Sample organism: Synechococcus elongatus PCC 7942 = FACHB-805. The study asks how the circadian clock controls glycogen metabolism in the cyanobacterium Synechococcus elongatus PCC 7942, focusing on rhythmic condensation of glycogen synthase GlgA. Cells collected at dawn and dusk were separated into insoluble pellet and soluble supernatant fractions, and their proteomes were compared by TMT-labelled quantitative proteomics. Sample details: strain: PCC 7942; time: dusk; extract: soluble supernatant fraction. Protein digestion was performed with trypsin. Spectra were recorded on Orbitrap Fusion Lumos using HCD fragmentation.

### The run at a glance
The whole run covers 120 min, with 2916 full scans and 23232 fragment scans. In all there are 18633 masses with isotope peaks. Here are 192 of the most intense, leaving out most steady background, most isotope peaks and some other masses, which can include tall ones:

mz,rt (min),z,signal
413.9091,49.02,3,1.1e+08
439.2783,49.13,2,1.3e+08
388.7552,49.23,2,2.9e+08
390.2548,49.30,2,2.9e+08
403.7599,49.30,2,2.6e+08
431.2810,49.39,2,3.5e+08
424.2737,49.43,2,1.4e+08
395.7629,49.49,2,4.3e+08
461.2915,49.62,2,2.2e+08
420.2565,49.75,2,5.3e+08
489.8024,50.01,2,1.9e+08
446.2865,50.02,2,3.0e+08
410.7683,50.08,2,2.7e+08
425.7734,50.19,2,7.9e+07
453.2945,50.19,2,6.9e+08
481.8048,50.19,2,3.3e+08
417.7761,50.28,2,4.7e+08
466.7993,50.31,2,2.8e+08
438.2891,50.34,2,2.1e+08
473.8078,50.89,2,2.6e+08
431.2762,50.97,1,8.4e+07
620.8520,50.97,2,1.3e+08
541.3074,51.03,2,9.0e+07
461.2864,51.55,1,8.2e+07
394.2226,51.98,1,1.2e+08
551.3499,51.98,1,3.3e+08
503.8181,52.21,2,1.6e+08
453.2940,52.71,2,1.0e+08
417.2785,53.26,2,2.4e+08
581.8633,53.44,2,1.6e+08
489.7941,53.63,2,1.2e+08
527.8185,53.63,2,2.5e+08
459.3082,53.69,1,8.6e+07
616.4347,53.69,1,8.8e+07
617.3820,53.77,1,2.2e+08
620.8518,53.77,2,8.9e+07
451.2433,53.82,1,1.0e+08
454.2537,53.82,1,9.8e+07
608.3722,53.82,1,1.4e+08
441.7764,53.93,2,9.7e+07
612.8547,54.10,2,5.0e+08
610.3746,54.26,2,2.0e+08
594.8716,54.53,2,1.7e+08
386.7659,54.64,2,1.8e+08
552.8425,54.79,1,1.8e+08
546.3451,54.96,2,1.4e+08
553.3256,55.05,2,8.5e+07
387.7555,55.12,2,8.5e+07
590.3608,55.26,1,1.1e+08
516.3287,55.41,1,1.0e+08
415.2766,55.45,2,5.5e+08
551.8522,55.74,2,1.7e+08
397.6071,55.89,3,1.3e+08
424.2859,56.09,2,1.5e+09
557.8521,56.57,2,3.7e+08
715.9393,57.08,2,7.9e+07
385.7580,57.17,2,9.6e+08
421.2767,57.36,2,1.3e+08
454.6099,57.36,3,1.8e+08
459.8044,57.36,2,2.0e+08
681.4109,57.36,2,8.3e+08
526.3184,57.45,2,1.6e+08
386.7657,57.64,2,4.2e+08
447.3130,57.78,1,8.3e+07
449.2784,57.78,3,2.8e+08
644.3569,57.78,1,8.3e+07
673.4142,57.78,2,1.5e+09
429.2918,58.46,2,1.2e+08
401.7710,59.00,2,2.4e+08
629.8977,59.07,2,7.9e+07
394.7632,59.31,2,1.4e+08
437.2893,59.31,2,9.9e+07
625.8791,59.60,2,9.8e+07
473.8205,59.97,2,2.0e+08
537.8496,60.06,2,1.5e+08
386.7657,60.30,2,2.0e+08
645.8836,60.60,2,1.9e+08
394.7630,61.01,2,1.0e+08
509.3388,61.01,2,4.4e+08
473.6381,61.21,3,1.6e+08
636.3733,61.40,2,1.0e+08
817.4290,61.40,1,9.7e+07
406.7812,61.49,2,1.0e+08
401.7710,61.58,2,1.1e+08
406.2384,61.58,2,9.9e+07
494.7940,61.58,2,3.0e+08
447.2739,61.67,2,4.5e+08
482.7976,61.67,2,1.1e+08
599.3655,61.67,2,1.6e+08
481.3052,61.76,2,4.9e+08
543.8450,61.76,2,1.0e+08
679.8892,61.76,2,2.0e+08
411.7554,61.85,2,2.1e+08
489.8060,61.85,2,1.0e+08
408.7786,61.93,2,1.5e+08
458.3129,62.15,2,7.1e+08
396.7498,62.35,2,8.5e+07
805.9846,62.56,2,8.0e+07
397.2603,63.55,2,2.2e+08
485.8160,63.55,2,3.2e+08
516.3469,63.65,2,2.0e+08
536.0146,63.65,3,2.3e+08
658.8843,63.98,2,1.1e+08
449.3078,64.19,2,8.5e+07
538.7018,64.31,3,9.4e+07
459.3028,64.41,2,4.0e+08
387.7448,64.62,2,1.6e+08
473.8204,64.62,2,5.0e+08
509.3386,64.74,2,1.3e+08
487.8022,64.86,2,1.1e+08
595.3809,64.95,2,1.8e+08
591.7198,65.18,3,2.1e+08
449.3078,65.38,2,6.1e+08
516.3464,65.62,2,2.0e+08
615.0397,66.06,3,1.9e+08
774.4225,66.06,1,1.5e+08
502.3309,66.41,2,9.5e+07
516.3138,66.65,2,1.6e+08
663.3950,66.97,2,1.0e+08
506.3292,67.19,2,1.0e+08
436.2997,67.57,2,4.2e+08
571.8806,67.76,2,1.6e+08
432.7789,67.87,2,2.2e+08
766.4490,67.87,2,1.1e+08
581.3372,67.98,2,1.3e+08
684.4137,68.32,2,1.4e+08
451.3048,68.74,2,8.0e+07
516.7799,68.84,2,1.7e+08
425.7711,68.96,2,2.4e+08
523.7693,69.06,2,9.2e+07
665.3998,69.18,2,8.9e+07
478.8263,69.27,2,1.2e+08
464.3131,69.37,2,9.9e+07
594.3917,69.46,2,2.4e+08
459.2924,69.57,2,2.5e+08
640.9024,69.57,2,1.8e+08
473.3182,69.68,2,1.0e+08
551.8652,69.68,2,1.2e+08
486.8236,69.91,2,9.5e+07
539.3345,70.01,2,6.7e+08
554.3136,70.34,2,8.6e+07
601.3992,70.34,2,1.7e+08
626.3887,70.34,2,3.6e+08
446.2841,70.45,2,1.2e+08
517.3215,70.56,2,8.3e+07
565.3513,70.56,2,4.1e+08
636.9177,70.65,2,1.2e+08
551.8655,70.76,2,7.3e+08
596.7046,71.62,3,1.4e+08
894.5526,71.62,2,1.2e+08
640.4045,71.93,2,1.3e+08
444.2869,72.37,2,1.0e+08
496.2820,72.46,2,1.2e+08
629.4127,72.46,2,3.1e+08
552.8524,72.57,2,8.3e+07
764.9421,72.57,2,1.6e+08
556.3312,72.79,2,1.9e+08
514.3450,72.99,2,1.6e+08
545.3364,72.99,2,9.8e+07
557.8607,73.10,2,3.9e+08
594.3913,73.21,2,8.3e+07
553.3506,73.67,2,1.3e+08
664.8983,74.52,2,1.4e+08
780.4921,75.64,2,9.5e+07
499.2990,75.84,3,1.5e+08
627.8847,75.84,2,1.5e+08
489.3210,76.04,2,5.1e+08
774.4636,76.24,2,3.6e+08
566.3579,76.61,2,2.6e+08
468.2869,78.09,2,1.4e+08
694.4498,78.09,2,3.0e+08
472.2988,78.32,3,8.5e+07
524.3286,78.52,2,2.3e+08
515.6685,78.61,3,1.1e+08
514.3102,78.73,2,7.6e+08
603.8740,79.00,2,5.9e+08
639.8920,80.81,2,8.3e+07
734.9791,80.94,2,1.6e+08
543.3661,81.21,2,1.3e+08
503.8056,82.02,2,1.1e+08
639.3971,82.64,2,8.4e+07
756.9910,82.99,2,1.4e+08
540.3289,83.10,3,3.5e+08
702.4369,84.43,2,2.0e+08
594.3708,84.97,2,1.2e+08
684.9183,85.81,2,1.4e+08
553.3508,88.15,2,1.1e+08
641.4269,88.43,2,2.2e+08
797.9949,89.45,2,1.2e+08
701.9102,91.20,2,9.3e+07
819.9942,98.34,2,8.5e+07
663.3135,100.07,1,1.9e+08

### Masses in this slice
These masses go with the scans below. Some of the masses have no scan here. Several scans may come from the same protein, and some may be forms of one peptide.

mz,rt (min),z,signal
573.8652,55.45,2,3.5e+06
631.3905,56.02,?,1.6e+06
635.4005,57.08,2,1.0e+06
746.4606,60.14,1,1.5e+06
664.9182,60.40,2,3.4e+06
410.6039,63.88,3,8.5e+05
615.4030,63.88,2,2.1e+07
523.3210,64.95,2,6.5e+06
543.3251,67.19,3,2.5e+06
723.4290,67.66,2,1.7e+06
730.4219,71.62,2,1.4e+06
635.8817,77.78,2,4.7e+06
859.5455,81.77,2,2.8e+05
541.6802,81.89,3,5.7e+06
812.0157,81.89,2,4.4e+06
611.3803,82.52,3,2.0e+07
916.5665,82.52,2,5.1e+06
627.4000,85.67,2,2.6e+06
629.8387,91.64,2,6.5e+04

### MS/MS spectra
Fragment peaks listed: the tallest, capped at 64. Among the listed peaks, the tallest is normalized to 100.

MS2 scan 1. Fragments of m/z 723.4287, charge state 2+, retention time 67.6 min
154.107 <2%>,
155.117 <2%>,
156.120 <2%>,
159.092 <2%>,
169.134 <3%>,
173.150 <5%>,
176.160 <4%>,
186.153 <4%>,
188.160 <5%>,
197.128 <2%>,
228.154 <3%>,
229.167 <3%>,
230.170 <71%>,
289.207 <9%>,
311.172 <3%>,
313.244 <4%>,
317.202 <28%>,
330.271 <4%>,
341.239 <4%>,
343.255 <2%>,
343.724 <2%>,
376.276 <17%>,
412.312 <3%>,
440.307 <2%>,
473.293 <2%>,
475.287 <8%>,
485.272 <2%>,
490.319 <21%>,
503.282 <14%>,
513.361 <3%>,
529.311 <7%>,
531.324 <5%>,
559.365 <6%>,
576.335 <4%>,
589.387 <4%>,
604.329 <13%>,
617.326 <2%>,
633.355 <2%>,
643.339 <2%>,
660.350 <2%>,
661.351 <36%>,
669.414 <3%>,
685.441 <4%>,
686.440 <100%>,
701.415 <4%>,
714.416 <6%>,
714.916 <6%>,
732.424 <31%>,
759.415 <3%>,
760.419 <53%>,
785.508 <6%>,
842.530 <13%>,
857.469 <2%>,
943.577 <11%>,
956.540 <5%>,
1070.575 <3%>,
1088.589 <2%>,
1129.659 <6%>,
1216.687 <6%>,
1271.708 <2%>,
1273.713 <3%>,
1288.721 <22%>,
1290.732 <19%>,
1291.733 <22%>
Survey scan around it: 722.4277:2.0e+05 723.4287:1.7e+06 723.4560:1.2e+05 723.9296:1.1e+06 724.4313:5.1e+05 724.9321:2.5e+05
Suggested sequence: [TMT6plex]-SWTGVPVNK[TMT6plex] (99%)
Source protein: ATPase (Synpcc7942_0260, Q31RM7)
Ions assigned: 376.28: y1+ +K[TMT6plex] | 490.32: y2+ +N | 589.39: y3+ +V | 686.44: y4+ +P | 343.72: y4++ | 785.51: y5+ +V | 842.53: y6+ +G | 943.58: y7+ +T | 1129.66: y8+ +W | 317.20: b1+ +[TMT6plex]-S | 503.28: b2+ +W | 604.33: b3+ +T | 661.35: b4+ +G | 760.42: b5+ +V | 857.47: b6+ +P | 956.54: b7+ +V | 1070.58: b8+ +N | 473.29: y2-NH3+ | 669.41: y4-NH3+ | 485.27: b2-H2O+ | 643.34: b4-H2O+ | 289.21: a1+ | 475.29: a2+ | 576.34: a3+ | 633.36: a4+ | 732.42: a5+ | 714.92: precursor-NH3++ | 169.13: int(VP-CO) | 197.13: int(VP) | 311.17: int(PVN) | 159.09: immonium W | 230.17: cleaved tag

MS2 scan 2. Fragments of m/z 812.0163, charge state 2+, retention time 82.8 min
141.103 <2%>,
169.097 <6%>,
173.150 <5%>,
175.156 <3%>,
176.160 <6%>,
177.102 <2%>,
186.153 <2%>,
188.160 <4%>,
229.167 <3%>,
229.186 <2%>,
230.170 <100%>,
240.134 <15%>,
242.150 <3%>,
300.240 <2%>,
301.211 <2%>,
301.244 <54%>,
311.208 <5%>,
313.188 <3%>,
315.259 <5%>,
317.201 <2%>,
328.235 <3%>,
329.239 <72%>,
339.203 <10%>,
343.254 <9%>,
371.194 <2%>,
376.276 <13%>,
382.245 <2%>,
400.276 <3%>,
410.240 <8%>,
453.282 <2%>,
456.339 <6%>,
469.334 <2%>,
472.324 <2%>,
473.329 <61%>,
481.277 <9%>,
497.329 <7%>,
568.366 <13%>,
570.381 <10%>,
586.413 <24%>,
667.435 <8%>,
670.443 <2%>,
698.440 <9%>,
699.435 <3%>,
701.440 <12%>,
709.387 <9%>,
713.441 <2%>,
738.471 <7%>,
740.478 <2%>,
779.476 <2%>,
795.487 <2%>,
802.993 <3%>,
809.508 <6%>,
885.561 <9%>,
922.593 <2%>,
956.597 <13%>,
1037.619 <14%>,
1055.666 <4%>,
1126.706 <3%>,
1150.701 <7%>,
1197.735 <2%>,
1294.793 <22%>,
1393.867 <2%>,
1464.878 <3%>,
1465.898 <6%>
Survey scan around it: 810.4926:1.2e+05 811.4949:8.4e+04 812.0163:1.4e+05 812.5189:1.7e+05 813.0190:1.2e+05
Suggested sequence: [TMT6plex]-VPAAVAALDLPK[TMT6plex] (99%)
Source protein: DhnA (SEB0018, Q935X8)
Ions assigned: 376.28: y1+ +K[TMT6plex] | 473.33: y2+ +P | 586.41: y3+ +L | 701.44: y4+ +D | 885.56: y6+ +AL | 956.60: y7+ +A | 1055.67: y8+ +V | 1126.71: y9+ +A | 1197.74: y10+ +A | 1294.79: y11+ +P | 329.24: b1+ +[TMT6plex]-V | 497.33: b3+ +PA | 568.37: b4+ +A | 667.44: b5+ +V | 738.47: b6+ +A | 809.51: b7+ +A | 922.59: b8+ +L | 1037.62: b9+ +D | 1150.70: b10+ +L | 301.24: a1+ | 469.33: a3+ | 141.10: int(PA-CO) | 169.10: int(PA) | 240.13: int(PAA) | 242.15: int(AAV) | 313.19: int(AAVA) | 339.20: int(PAAV) | 371.19: int(AALD) | 410.24: int(PAAVA) | 481.28: int(PAAVAA) | 230.17: cleaved tag

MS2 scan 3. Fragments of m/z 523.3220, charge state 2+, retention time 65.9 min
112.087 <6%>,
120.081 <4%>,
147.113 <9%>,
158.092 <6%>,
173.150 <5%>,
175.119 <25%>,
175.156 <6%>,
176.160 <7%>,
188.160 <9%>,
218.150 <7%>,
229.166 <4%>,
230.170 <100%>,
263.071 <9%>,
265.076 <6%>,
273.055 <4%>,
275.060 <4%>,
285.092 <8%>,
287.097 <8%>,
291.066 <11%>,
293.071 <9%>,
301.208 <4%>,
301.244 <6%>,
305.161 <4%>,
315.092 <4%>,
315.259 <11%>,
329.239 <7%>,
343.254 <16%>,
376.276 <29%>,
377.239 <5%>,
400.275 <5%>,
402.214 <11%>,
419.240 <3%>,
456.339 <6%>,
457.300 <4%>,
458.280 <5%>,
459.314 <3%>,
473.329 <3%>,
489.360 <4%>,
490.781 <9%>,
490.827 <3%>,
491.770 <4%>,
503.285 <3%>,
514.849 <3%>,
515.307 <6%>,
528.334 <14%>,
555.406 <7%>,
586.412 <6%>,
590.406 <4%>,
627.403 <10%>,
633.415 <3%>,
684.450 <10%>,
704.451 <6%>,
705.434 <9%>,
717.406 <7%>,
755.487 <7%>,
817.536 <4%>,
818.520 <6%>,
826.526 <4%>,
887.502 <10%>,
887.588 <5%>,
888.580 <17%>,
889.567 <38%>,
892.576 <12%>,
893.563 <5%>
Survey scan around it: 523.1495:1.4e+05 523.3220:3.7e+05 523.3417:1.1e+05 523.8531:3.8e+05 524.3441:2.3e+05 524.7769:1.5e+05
Suggested sequence: no peptide assigned

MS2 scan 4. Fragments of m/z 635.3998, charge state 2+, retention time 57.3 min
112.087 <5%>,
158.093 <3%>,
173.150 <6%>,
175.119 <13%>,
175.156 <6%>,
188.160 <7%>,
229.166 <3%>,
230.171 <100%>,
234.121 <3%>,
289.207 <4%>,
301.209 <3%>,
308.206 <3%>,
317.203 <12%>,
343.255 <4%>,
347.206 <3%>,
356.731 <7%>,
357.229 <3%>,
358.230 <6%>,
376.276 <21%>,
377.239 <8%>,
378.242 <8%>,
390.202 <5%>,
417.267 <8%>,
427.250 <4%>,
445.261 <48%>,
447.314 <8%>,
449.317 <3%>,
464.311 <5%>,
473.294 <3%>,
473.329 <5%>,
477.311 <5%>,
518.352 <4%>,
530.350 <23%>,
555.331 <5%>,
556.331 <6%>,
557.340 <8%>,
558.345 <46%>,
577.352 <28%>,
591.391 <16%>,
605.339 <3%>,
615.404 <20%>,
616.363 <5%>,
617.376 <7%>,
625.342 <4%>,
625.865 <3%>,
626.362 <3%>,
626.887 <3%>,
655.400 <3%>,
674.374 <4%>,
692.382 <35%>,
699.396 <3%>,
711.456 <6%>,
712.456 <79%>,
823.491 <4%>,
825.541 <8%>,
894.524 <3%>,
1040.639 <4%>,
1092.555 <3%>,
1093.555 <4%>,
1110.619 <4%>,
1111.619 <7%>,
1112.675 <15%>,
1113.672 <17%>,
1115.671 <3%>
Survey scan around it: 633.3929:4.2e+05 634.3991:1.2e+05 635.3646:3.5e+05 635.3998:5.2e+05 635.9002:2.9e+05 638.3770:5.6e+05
Suggested sequence: [TMT6plex]-SQLPPAAK[TMT6plex] (99%)
Source protein: ATPase (Synpcc7942_0260, Q31RM7)
Ions assigned: 376.28: y1+ +K[TMT6plex] | 447.31: y2+ +A | 518.35: y3+ +A | 615.40: y4+ +P | 308.21: y4++ | 712.46: y5+ +P | 356.73: y5++ | 825.54: y6+ +L | 317.20: b1+ +[TMT6plex]-S | 445.26: b2+ +Q | 558.35: b3+ +L | 655.40: b4+ +P | 823.49: b6+ +PA | 894.52: b7+ +A | 427.25: b2-H2O+ | 289.21: a1+ | 417.27: a2+ | 530.35: a3+ | 626.89: precursor-NH3++ | 230.17: cleaved tag | 357.23: y5++ 13C

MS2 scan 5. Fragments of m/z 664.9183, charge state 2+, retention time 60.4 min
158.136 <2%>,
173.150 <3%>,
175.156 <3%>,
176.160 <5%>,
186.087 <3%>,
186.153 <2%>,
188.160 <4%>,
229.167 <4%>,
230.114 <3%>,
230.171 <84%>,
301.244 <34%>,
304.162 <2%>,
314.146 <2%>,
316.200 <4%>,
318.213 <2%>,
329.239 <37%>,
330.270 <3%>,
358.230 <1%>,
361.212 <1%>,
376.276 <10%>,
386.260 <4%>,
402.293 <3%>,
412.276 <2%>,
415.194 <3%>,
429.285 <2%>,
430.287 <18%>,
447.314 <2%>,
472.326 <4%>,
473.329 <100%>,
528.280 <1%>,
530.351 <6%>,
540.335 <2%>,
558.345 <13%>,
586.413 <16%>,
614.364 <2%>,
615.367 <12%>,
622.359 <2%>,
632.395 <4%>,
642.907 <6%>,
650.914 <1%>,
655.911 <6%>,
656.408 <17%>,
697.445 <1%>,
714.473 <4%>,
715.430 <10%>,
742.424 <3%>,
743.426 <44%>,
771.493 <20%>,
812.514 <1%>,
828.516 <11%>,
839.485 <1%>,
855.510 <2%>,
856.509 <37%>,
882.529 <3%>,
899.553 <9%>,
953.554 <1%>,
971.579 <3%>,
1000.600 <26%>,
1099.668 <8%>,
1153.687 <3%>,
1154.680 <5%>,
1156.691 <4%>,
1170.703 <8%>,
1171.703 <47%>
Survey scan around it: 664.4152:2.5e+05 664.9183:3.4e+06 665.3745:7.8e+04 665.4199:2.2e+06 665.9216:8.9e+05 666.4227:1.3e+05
Suggested sequence: [TMT6plex]-VTQGQLPK[TMT6plex] (99%)
Source protein: Molybdenum cofactor biosynthesis bifunctional protein (moaCB, Q56208)
Ions assigned: 376.28: y1+ +K[TMT6plex] | 473.33: y2+ +P | 586.41: y3+ +L | 714.47: y4+ +Q | 771.49: y5+ +G | 899.55: y6+ +Q | 1000.60: y7+ +T | 329.24: b1+ +[TMT6plex]-V | 430.29: b2+ +T | 558.35: b3+ +Q | 615.37: b4+ +G | 743.43: b5+ +Q | 856.51: b6+ +L | 953.55: b7+ +P | 697.45: y4-NH3+ | 882.53: y6-NH3+ | 412.28: b2-H2O+ | 540.34: b3-H2O+ | 839.49: b6-NH3+ | 301.24: a1+ | 402.29: a2+ | 530.35: a3+ | 715.43: a5+ | 828.52: a6+ | 655.91: precursor-H2O++ | 656.41: precursor-NH3++ | 186.09: int(QG) | 230.11: int(TQ) | 314.15: int(QGQ) | 415.19: int(TQGQ) | 230.17: cleaved tag

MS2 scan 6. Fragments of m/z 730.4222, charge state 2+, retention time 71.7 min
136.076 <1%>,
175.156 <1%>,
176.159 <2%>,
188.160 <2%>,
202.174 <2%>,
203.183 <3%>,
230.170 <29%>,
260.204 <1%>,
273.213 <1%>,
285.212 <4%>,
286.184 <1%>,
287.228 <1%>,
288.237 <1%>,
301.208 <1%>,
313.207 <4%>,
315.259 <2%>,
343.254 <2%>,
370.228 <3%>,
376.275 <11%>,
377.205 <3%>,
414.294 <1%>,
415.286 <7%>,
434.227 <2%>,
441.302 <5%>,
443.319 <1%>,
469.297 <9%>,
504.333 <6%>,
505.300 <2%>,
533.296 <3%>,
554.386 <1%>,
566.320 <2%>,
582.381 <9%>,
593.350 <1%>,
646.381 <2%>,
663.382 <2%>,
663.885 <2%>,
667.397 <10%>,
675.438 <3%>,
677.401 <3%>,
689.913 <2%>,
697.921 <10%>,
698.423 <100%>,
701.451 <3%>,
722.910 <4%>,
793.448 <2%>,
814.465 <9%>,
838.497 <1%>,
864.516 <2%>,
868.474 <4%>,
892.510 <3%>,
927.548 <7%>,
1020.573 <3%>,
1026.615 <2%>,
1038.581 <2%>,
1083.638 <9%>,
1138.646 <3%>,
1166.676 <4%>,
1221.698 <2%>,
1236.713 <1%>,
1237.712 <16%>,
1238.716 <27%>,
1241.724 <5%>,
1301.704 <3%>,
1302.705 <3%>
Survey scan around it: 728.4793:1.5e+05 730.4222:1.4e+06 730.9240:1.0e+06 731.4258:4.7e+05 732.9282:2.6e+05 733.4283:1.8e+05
Suggested sequence: [TMT6plex]-M[Oxidation]GVLFYQK[TMT6plex] (99%)
Source protein: Probable glycosyl transferase (Synpcc7942_2081, Q31LF8)
Ions assigned: 376.28: y1+ +K[TMT6plex] | 504.33: y2+ +Q | 667.40: y3+ +Y | 814.47: y4+ +F | 927.55: y5+ +L | 1026.62: y6+ +V | 1083.64: y7+ +G | 377.21: b1+ +[TMT6plex]-M[Oxidation] | 434.23: b2+ +G | 533.30: b3+ +V | 646.38: b4+ +L | 793.45: b5+ +F | 370.23: b2-CH4SO+ | 469.30: b3-CH4SO+ | 582.38: b4-CH4SO+ | 892.51: b6-CH4SO+ | 1020.57: b7-CH4SO+ | 505.30: a3+ | 698.42: precursor-CH4SO++ | 136.08: immonium Y | 230.17: cleaved tag

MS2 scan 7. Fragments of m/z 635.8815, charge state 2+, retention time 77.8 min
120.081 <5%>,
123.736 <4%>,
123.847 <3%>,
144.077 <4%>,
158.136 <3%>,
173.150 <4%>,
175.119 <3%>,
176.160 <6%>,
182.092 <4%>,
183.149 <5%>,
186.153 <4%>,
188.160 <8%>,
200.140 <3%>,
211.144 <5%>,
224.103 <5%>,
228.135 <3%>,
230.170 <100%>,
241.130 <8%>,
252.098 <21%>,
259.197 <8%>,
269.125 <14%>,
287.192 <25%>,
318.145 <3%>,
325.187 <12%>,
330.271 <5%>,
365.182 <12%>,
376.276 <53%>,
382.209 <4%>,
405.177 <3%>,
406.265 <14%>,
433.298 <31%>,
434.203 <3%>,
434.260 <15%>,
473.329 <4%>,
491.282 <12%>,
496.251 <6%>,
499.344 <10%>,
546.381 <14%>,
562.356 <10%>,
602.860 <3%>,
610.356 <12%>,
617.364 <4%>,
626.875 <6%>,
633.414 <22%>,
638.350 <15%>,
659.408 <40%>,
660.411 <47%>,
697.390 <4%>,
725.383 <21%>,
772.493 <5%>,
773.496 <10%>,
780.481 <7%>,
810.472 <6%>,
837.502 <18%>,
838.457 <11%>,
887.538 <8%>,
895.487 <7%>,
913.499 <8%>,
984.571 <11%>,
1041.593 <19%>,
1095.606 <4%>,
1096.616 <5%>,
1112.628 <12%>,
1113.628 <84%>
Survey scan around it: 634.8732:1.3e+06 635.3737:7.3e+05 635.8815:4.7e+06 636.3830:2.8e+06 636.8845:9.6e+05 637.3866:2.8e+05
Suggested sequence: [TMT6plex]-GFGFSLGK[TMT6plex] (99%)
Source protein: Nucleoid-associated protein Synpcc7942_0464 (Synpcc7942_0464, Q8GMT0)
Ions assigned: 376.28: y1+ +K[TMT6plex] | 433.30: y2+ +G | 546.38: y3+ +L | 633.41: y4+ +S | 780.48: y5+ +F | 837.50: y6+ +G | 984.57: y7+ +F | 287.19: b1+ +[TMT6plex]-G | 434.26: b2+ +F | 491.28: b3+ +G | 638.35: b4+ +F | 725.38: b5+ +S | 895.49: b7+ +LG | 259.20: a1+ | 406.27: a2+ | 610.36: a4+ | 697.39: a5+ | 626.88: precursor-H2O++ | 120.08: immonium F | 230.17: cleaved tag

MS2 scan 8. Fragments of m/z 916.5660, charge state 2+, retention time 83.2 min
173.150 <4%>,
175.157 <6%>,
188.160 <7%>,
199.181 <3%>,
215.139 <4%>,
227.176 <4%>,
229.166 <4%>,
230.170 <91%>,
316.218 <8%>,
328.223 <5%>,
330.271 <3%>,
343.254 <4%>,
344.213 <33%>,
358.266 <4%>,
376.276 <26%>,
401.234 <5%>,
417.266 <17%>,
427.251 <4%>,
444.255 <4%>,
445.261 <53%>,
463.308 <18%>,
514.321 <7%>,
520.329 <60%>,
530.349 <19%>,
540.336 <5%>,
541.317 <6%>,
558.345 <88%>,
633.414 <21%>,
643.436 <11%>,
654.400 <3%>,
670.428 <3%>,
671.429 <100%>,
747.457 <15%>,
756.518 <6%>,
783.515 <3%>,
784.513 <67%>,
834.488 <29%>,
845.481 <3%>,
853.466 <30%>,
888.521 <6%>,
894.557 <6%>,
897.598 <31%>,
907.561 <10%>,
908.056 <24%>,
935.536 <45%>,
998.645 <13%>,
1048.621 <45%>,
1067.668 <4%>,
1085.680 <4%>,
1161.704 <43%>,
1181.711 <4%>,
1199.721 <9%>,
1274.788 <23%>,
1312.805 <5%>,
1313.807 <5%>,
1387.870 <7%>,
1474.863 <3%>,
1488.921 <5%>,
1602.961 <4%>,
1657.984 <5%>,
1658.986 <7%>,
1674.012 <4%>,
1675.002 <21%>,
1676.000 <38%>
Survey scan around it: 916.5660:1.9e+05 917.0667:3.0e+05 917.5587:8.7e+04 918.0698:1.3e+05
Suggested sequence: [TMT6plex]-NTLIILTSNIGSK[TMT6plex] (99%)
Source protein: ATPase (Synpcc7942_0260, Q31RM7)
Ions assigned: 376.28: y1+ +K[TMT6plex] | 463.31: y2+ +S | 520.33: y3+ +G | 633.41: y4+ +I | 747.46: y5+ +N | 834.49: y6+ +S | 935.54: y7+ +T | 1048.62: y8+ +L | 1161.70: y9+ +I | 1274.79: y10+ +I | 1387.87: y11+ +L | 1488.92: y12+ +T | 344.21: b1+ +[TMT6plex]-N | 445.26: b2+ +T | 558.35: b3+ +L | 671.43: b4+ +I | 784.51: b5+ +I | 897.60: b6+ +L | 998.65: b7+ +T | 1085.68: b8+ +S | 1199.72: b9+ +N | 1312.81: b10+ +I | 358.27: y1-H2O+ | 427.25: b2-H2O+ | 540.34: b3-H2O+ | 541.32: b3-NH3+ | 654.40: b4-NH3+ | 1067.67: b8-H2O+ | 1181.71: b9-H2O+ | 316.22: a1+ | 417.27: a2+ | 530.35: a3+ | 643.44: a4+ | 756.52: a5+ | 907.56: precursor-H2O++ | 908.06: precursor-NH3++ | 199.18: int(LI-CO) | 215.14: int(TL) | 227.18: int(LI) | 328.22: int(TLI) | 230.17: cleaved tag | 1313.81: b10+ 13C

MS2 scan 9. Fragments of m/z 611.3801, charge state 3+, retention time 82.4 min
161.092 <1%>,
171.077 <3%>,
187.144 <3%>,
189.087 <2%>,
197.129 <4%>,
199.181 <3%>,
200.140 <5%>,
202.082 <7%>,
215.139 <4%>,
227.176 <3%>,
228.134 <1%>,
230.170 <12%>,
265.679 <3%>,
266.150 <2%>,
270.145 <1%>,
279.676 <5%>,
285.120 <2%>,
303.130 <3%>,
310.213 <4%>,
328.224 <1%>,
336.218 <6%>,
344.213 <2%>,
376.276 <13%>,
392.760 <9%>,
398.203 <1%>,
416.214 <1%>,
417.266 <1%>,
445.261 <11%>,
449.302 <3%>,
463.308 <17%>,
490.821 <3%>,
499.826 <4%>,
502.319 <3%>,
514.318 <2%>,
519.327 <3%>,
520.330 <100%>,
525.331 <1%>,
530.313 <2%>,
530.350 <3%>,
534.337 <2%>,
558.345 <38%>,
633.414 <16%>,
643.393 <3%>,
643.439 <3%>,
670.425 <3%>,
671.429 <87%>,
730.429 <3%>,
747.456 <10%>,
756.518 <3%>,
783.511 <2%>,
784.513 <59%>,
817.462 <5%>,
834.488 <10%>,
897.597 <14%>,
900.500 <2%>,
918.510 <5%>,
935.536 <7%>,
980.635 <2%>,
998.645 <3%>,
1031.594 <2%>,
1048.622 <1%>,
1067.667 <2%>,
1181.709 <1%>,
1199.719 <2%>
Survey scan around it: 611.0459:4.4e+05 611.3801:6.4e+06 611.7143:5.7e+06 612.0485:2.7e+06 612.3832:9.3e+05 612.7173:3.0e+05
Same neutral mass as scan 8, at another charge. Recurring here: scan 8's y1+, y2+, y3+, y4+, y5+, y6+, y7+ and y8+.
Suggested sequence: [TMT6plex]-NTLIILTSNIGSK[TMT6plex] (99%)
Source protein: ATPase (Synpcc7942_0260, Q31RM7)
Ions assigned: 376.28: y1+ +K[TMT6plex] | 463.31: y2+ +S | 520.33: y3+ +G | 633.41: y4+ +I | 747.46: y5+ +N | 834.49: y6+ +S | 935.54: y7+ +T | 1048.62: y8+ +L | 344.21: b1+ +[TMT6plex]-N | 445.26: b2+ +T | 558.35: b3+ +L | 671.43: b4+ +I | 784.51: b5+ +I | 897.60: b6+ +L | 998.65: b7+ +T | 1199.72: b9+ +SN | 502.32: y3-H2O+ | 730.43: y5-NH3+ | 817.46: y6-NH3+ | 918.51: y7-NH3+ | 1031.59: y8-NH3+ | 980.64: b7-H2O+ | 1067.67: b8-H2O+ | 1181.71: b9-H2O+ | 417.27: a2+ | 530.35: a3+ | 643.44: a4+ | 756.52: a5+ | 161.09: int(TS-CO) | 171.08: int(TS-H2O) | 187.14: int(TL-CO) | 189.09: int(TS) | 197.13: int(TL-H2O) | 199.18: int(LI-CO) | 200.14: int(NI-CO) | 202.08: int(SN) | 215.14: int(TL) | 227.18: int(LI) | 228.13: int(NI) | 285.12: int(TSN-H2O) | 303.13: int(TSN) | 310.21: int(TLI-H2O) | 328.22: int(TLI) | 416.21: int(LTSN) | 230.17: cleaved tag

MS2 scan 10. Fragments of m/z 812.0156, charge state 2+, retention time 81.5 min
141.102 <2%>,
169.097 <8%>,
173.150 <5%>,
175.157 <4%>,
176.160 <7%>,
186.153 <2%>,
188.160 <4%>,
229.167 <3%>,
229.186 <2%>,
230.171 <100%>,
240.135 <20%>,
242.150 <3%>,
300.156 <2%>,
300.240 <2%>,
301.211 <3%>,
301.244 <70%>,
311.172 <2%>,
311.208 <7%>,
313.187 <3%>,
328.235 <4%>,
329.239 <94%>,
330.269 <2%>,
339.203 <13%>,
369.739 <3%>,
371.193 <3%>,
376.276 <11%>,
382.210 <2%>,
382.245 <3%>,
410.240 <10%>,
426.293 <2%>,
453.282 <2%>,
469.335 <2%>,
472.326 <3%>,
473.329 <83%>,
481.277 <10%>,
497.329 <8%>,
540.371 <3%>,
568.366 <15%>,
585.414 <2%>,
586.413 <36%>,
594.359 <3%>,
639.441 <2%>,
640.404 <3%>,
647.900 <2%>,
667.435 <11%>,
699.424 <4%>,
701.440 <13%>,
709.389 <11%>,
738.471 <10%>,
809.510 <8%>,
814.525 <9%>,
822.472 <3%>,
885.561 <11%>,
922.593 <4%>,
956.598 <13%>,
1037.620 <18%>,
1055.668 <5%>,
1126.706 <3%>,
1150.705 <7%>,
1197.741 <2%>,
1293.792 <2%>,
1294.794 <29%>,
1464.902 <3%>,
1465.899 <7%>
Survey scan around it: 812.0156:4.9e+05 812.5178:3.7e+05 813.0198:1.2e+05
The same precursor as scan 2. The peaks in common include that scan's y3+, y4+, y6+, y7+, y8+, y9+, y10+ and y11+.
Suggested sequence: [TMT6plex]-VPAAVAALDLPK[TMT6plex] (99%)
Source protein: DhnA (SEB0018, Q935X8)
Ions assigned: 376.28: y1+ +K[TMT6plex] | 473.33: y2+ +P | 586.41: y3+ +L | 701.44: y4+ +D | 814.53: y5+ +L | 885.56: y6+ +A | 956.60: y7+ +A | 1055.67: y8+ +V | 1126.71: y9+ +A | 1197.74: y10+ +A | 1294.79: y11+ +P | 647.90: y11++ | 329.24: b1+ +[TMT6plex]-V | 426.29: b2+ +P | 497.33: b3+ +A | 568.37: b4+ +A | 667.44: b5+ +V | 738.47: b6+ +A | 809.51: b7+ +A | 922.59: b8+ +L | 1037.62: b9+ +D | 1150.71: b10+ +L | 301.24: a1+ | 469.34: a3+ | 540.37: a4+ | 639.44: a5+ | 141.10: int(PA-CO) | 169.10: int(PA) | 240.14: int(PAA) | 242.15: int(AAV) | 300.16: int(ALD) | 313.19: int(AAVA) | 339.20: int(PAAV) | 371.19: int(AALD) | 410.24: int(PAAVA) | 481.28: int(PAAVAA) | 230.17: cleaved tag

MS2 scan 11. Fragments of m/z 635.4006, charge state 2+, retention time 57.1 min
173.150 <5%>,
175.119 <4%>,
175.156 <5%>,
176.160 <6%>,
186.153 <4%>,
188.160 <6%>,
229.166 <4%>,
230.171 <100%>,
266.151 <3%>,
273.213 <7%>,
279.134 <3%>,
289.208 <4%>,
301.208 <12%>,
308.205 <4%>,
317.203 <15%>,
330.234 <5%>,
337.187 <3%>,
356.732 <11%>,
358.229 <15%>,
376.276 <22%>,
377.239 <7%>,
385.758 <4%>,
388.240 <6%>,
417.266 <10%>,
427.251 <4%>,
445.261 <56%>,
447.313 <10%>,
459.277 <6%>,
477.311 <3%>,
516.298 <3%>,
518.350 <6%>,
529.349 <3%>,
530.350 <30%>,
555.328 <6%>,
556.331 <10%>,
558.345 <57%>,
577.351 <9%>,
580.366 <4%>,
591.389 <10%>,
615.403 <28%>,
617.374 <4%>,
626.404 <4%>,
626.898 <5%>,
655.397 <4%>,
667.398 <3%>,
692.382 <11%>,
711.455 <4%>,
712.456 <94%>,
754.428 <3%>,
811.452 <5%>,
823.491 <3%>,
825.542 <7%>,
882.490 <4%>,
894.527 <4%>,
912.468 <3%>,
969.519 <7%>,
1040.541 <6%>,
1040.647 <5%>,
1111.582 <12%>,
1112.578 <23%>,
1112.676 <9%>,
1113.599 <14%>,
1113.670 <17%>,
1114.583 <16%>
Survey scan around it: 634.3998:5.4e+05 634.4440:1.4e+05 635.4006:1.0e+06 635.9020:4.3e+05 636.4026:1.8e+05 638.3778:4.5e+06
The same precursor as scan 4 and at about the same time. Recurring here: that scan's y1+, y2+, y3+, y4+, y4++, y5+, y5++ and y6+.
Suggested sequence: [TMT6plex]-SQLPPAAK[TMT6plex] (99%)
Source protein: ATPase (Synpcc7942_0260, Q31RM7)
Ions assigned: 376.28: y1+ +K[TMT6plex] | 447.31: y2+ +A | 518.35: y3+ +A | 615.40: y4+ +P | 308.21: y4++ | 712.46: y5+ +P | 356.73: y5++ | 825.54: y6+ +L | 317.20: b1+ +[TMT6plex]-S | 445.26: b2+ +Q | 558.35: b3+ +L | 655.40: b4+ +P | 823.49: b6+ +PA | 894.53: b7+ +A | 427.25: b2-H2O+ | 289.21: a1+ | 417.27: a2+ | 530.35: a3+ | 266.15: int(PPA) | 337.19: int(PPAA) | 230.17: cleaved tag

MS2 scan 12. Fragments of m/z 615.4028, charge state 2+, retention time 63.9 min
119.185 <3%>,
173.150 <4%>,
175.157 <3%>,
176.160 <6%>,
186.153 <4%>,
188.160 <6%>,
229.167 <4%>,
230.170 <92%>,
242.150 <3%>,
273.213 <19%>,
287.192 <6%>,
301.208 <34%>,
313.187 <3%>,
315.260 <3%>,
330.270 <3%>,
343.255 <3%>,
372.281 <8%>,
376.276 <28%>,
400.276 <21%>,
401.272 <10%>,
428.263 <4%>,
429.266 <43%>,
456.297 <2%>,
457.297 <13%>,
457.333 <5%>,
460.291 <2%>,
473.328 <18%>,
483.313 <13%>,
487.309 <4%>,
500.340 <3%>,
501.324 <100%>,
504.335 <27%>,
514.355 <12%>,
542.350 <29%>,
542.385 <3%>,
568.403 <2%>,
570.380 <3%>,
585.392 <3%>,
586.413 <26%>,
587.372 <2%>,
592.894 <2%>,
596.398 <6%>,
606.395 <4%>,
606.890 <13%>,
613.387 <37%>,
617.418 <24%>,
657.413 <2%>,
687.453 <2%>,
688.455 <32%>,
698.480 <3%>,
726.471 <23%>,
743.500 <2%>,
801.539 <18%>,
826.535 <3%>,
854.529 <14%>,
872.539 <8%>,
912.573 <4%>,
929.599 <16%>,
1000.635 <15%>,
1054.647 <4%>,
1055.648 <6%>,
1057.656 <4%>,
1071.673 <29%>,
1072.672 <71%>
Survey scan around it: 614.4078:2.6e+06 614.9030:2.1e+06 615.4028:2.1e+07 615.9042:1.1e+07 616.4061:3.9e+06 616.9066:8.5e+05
Suggested sequence: [TMT6plex]-AQLALQK[TMT6plex] (99%)
Source protein: Membrane-associated 30 kD protein-like (Synpcc7942_0794, Q31Q43)
Ions assigned: 376.28: y1+ +K[TMT6plex] | 504.34: y2+ +Q | 617.42: y3+ +L | 688.46: y4+ +A | 801.54: y5+ +L | 401.27: y5++ | 929.60: y6+ +Q | 301.21: b1+ +[TMT6plex]-A | 429.27: b2+ +Q | 542.35: b3+ +L | 613.39: b4+ +A | 726.47: b5+ +L | 854.53: b6+ +Q | 487.31: y2-NH3+ | 912.57: y6-NH3+ | 273.21: a1+ | 514.36: a3+ | 585.39: a4+ | 698.48: a5+ | 826.54: a6+ | 606.40: precursor-H2O++ | 606.89: precursor-NH3++ | 242.15: int(QL) | 313.19: int(QLA) | 230.17: cleaved tag

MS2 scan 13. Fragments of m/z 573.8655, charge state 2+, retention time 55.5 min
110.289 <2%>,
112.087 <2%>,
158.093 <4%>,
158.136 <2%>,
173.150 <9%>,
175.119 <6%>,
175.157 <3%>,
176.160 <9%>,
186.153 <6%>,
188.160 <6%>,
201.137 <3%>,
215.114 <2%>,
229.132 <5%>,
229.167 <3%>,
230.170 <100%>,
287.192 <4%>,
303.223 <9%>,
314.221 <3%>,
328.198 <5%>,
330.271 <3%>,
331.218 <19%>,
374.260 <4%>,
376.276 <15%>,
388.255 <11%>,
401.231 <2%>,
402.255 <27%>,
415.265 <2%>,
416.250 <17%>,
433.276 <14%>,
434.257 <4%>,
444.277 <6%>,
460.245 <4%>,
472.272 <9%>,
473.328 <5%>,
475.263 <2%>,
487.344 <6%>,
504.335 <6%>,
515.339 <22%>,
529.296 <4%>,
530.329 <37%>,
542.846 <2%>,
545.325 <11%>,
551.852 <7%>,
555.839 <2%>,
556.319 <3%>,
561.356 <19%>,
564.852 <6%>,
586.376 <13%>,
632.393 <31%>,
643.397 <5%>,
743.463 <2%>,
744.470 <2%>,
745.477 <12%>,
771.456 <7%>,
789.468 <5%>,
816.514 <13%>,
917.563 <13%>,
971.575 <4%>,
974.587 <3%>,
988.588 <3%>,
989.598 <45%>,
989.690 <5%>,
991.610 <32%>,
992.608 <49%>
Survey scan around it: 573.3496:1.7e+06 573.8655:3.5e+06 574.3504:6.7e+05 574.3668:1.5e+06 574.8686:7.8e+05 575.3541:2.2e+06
Suggested sequence: [TMT6plex]-TAIAGQK[TMT6plex] (99%)
Source protein: Membrane-associated 30 kD protein-like (Synpcc7942_0794, Q31Q43)
Ions assigned: 376.28: y1+ +K[TMT6plex] | 504.34: y2+ +Q | 561.36: y3+ +G | 632.39: y4+ +A | 745.48: y5+ +I | 816.51: y6+ +A | 331.22: b1+ +[TMT6plex]-T | 402.26: b2+ +A | 515.34: b3+ +I | 586.38: b4+ +A | 643.40: b5+ +G | 771.46: b6+ +Q | 303.22: a1+ | 374.26: a2+ | 487.34: a3+ | 743.46: a6+ | 230.17: cleaved tag

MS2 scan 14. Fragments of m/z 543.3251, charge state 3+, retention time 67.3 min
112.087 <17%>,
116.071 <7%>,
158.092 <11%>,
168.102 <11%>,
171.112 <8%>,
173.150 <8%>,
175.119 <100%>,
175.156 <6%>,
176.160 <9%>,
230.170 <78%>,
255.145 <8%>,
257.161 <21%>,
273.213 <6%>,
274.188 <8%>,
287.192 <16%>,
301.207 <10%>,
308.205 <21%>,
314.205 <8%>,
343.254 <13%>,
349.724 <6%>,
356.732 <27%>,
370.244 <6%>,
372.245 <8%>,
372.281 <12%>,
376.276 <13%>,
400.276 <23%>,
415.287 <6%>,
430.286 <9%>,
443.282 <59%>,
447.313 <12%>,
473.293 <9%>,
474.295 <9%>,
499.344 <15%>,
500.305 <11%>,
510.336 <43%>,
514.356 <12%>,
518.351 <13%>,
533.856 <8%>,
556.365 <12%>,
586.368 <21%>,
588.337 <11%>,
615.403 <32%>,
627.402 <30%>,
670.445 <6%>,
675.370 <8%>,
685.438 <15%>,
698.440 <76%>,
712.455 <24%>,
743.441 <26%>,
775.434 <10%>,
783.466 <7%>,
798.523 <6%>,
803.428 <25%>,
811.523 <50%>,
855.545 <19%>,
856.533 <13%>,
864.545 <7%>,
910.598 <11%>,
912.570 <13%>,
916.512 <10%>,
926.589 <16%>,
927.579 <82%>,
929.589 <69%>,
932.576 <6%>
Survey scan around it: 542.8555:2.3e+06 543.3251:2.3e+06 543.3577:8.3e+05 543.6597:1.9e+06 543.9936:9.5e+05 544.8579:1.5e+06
Relative to scan 11, this peptide measures about 358.17 Da heavier. The peaks in common include scan 11's y1+, y2+, y3+, y4+, y4++, y5+ and y5++. Shifted by that mass: that scan's b1+ to 675.37 (b4+ here), b2+ to 803.43 (b5+ here), b3+ to 916.51 (b6+ here).
Suggested sequence: [TMT6plex]-LMNSQLPPAAK[TMT6plex] (99%)
Source protein: ATPase (Synpcc7942_0260, Q31RM7)
Ions assigned: 376.28: y1+ +K[TMT6plex] | 447.31: y2+ +A | 518.35: y3+ +A | 615.40: y4+ +P | 308.21: y4++ | 712.46: y5+ +P | 356.73: y5++ | 343.25: b1+ +[TMT6plex]-L | 474.30: b2+ +M | 588.34: b3+ +N | 675.37: b4+ +S | 803.43: b5+ +Q | 916.51: b6+ +L | 430.29: y2-NH3+ | 775.43: a5+ | 230.17: cleaved tag
Probable second peptide in the scan: [TMT6plex]-GLVGAAIVR, 2+, precursor 542.86. Ions: 175.12: y1+ | 274.19: y2+ | 400.28: b2+ | 499.34: b3+ | 556.37: b4+ | 586.37: y6+ | 627.40: b5+ | 685.44: y7+ | 698.44: b6+ | 798.52: y8+ | 811.52: b7+ | 910.60: b8+

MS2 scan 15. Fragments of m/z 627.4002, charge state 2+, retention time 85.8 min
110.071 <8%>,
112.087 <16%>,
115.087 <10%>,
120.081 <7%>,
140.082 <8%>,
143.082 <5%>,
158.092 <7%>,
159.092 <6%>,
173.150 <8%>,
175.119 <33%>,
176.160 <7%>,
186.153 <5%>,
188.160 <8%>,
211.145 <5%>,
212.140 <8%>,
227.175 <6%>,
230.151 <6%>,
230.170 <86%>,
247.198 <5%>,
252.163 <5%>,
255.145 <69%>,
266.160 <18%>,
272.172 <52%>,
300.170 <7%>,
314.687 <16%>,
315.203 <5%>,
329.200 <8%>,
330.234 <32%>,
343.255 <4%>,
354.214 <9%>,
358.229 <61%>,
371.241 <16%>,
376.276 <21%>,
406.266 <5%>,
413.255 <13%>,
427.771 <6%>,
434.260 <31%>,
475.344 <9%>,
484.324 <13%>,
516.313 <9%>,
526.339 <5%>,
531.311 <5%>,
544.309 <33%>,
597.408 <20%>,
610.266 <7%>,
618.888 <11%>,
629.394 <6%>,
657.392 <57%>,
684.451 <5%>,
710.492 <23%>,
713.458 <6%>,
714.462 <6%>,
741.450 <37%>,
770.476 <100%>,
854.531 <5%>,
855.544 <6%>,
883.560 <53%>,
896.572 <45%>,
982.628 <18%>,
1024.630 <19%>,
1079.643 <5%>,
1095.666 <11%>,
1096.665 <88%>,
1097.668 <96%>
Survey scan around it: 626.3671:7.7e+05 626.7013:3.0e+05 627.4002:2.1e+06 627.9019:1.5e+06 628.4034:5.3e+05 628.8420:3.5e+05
Suggested sequence: [TMT6plex]-QWLLIVPR (99%)
Source protein: 5',5'''-P-1,P-4-tetraphosphate phosphorylase II-like (Synpcc7942_1600, Q31MT9)
Ions assigned: 175.12: y1+ +R | 272.17: y2+ +P | 371.24: y3+ +V | 484.32: y4+ +I | 597.41: y5+ +L | 710.49: y6+ +L | 896.57: y7+ +W | 358.23: b1+ +[TMT6plex]-Q | 544.31: b2+ +W | 657.39: b3+ +L | 770.48: b4+ +L | 883.56: b5+ +I | 982.63: b6+ +V | 158.09: y1-NH3+ | 255.15: y2-NH3+ | 354.21: y3-NH3+ | 330.23: a1+ | 516.31: a2+ | 629.39: a3+ | 618.89: precursor-NH3++ | 227.18: int(LL) | 300.17: int(WL) | 413.26: int(WLL) | 526.34: int(WLLI) | 112.09: immonium R-NH3 | 159.09: immonium W | 230.17: cleaved tag

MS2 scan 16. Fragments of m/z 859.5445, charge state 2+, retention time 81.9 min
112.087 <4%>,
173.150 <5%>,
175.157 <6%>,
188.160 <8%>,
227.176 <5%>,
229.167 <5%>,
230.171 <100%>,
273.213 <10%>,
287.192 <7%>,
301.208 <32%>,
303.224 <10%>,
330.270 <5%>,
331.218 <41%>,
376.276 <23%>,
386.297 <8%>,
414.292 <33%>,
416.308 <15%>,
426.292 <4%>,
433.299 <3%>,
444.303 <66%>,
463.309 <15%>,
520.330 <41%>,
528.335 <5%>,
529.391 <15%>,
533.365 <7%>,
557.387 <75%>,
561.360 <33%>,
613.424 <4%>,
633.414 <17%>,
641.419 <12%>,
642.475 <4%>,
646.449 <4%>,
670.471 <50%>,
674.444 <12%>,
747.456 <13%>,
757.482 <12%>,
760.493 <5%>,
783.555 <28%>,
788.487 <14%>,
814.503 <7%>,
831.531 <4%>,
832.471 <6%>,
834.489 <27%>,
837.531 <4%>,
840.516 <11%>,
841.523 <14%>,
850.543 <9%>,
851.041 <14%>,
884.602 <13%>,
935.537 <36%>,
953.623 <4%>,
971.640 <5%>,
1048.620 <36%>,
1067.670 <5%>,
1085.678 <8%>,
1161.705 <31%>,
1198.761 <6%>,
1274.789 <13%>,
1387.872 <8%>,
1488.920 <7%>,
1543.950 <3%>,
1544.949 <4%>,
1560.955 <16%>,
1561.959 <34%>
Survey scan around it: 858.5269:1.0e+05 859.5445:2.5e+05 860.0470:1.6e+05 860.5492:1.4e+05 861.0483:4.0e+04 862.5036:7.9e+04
Relative to scan 8, the neutral mass is about 114.04 Da lighter. The peaks in common include scan 8's y4+, y5+, y6+, y7+, y8+, y9+, y10+ and y11+. Moved by the same mass: that scan's b2+ to 331.22 (b1+ here), b3+ to 444.30 (b2+ here), b4+ to 557.39 (b3+ here), b5+ to 670.47 (b4+ here), b6+ to 783.56 (b5+ here).
Suggested sequence: [TMT6plex]-TLIILTSNIGSK[TMT6plex] (99%)
Source protein: ATPase (Synpcc7942_0260, Q31RM7)
Ions assigned: 376.28: y1+ +K[TMT6plex] | 463.31: y2+ +S | 520.33: y3+ +G | 633.41: y4+ +I | 747.46: y5+ +N | 834.49: y6+ +S | 935.54: y7+ +T | 1048.62: y8+ +L | 1161.71: y9+ +I | 1274.79: y10+ +I | 1387.87: y11+ +L | 331.22: b1+ +[TMT6plex]-T | 444.30: b2+ +L | 557.39: b3+ +I | 670.47: b4+ +I | 783.56: b5+ +L | 884.60: b6+ +T | 971.64: b7+ +S | 1085.68: b8+ +N | 1198.76: b9+ +I | 426.29: b2-H2O+ | 953.62: b7-H2O+ | 1067.67: b8-H2O+ | 303.22: a1+ | 416.31: a2+ | 529.39: a3+ | 642.48: a4+ | 850.54: precursor-H2O++ | 227.18: int(LI) | 230.17: cleaved tag | 851.04: precursor-H2O++ 13C

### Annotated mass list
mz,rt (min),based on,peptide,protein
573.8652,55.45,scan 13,[TMT6plex]-TAIAGQK[TMT6plex],Membrane-associated 30 kD protein-like (Q31Q43)
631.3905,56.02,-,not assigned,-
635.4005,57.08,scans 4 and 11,[TMT6plex]-SQLPPAAK[TMT6plex],ATPase (Q31RM7)
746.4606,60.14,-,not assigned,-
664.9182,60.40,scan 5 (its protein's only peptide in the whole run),[TMT6plex]-VTQGQLPK[TMT6plex],moaCB (rests on one peptide)
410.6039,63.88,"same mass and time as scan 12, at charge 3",[TMT6plex]-AQLALQK[TMT6plex],Membrane-associated 30 kD protein-like (Q31Q43)
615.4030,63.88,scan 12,[TMT6plex]-AQLALQK[TMT6plex],Membrane-associated 30 kD protein-like (Q31Q43)
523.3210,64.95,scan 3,not assigned,-
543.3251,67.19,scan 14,[TMT6plex]-LMNSQLPPAAK[TMT6plex],ATPase (Q31RM7)
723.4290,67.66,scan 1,[TMT6plex]-SWTGVPVNK[TMT6plex],ATPase (Q31RM7)
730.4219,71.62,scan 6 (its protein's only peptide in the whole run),[TMT6plex]-M[Oxidation]GVLFYQK[TMT6plex],Probable glycosyl transferase (Q31LF8) (rests on one peptide)
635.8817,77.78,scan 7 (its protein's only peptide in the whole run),[TMT6plex]-GFGFSLGK[TMT6plex],Synpcc7942_0464 (rests on one peptide)
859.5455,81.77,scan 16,[TMT6plex]-TLIILTSNIGSK[TMT6plex],ATPase (Q31RM7)
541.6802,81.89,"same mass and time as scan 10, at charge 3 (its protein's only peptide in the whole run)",[TMT6plex]-VPAAVAALDLPK[TMT6plex],DhnA (Q935X8) (rests on one peptide)
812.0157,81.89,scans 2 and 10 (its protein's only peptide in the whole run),[TMT6plex]-VPAAVAALDLPK[TMT6plex],DhnA (Q935X8) (rests on one peptide)
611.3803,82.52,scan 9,[TMT6plex]-NTLIILTSNIGSK[TMT6plex],ATPase (Q31RM7)
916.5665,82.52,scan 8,[TMT6plex]-NTLIILTSNIGSK[TMT6plex],ATPase (Q31RM7)
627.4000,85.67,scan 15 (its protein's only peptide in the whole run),[TMT6plex]-QWLLIVPR,"5',5'''-P-1,P-4-tetraphosphate phosphorylase II-like (Q31MT9) (rests on one peptide)"
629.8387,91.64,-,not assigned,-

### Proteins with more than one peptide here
- Scans 1, 4, 8, 9, 11, 14 and 16: 5 peptides of ATPase (Synpcc7942_0260, Q31RM7). These scans cover residues 403-413, 484-492 and 653-665 of its 824 residues.
- Scans 12 and 13: 2 peptides of Membrane-associated 30 kD protein-like (Synpcc7942_0794, Q31Q43). These scans cover residues 49-55 and 75-81 of its 257 residues.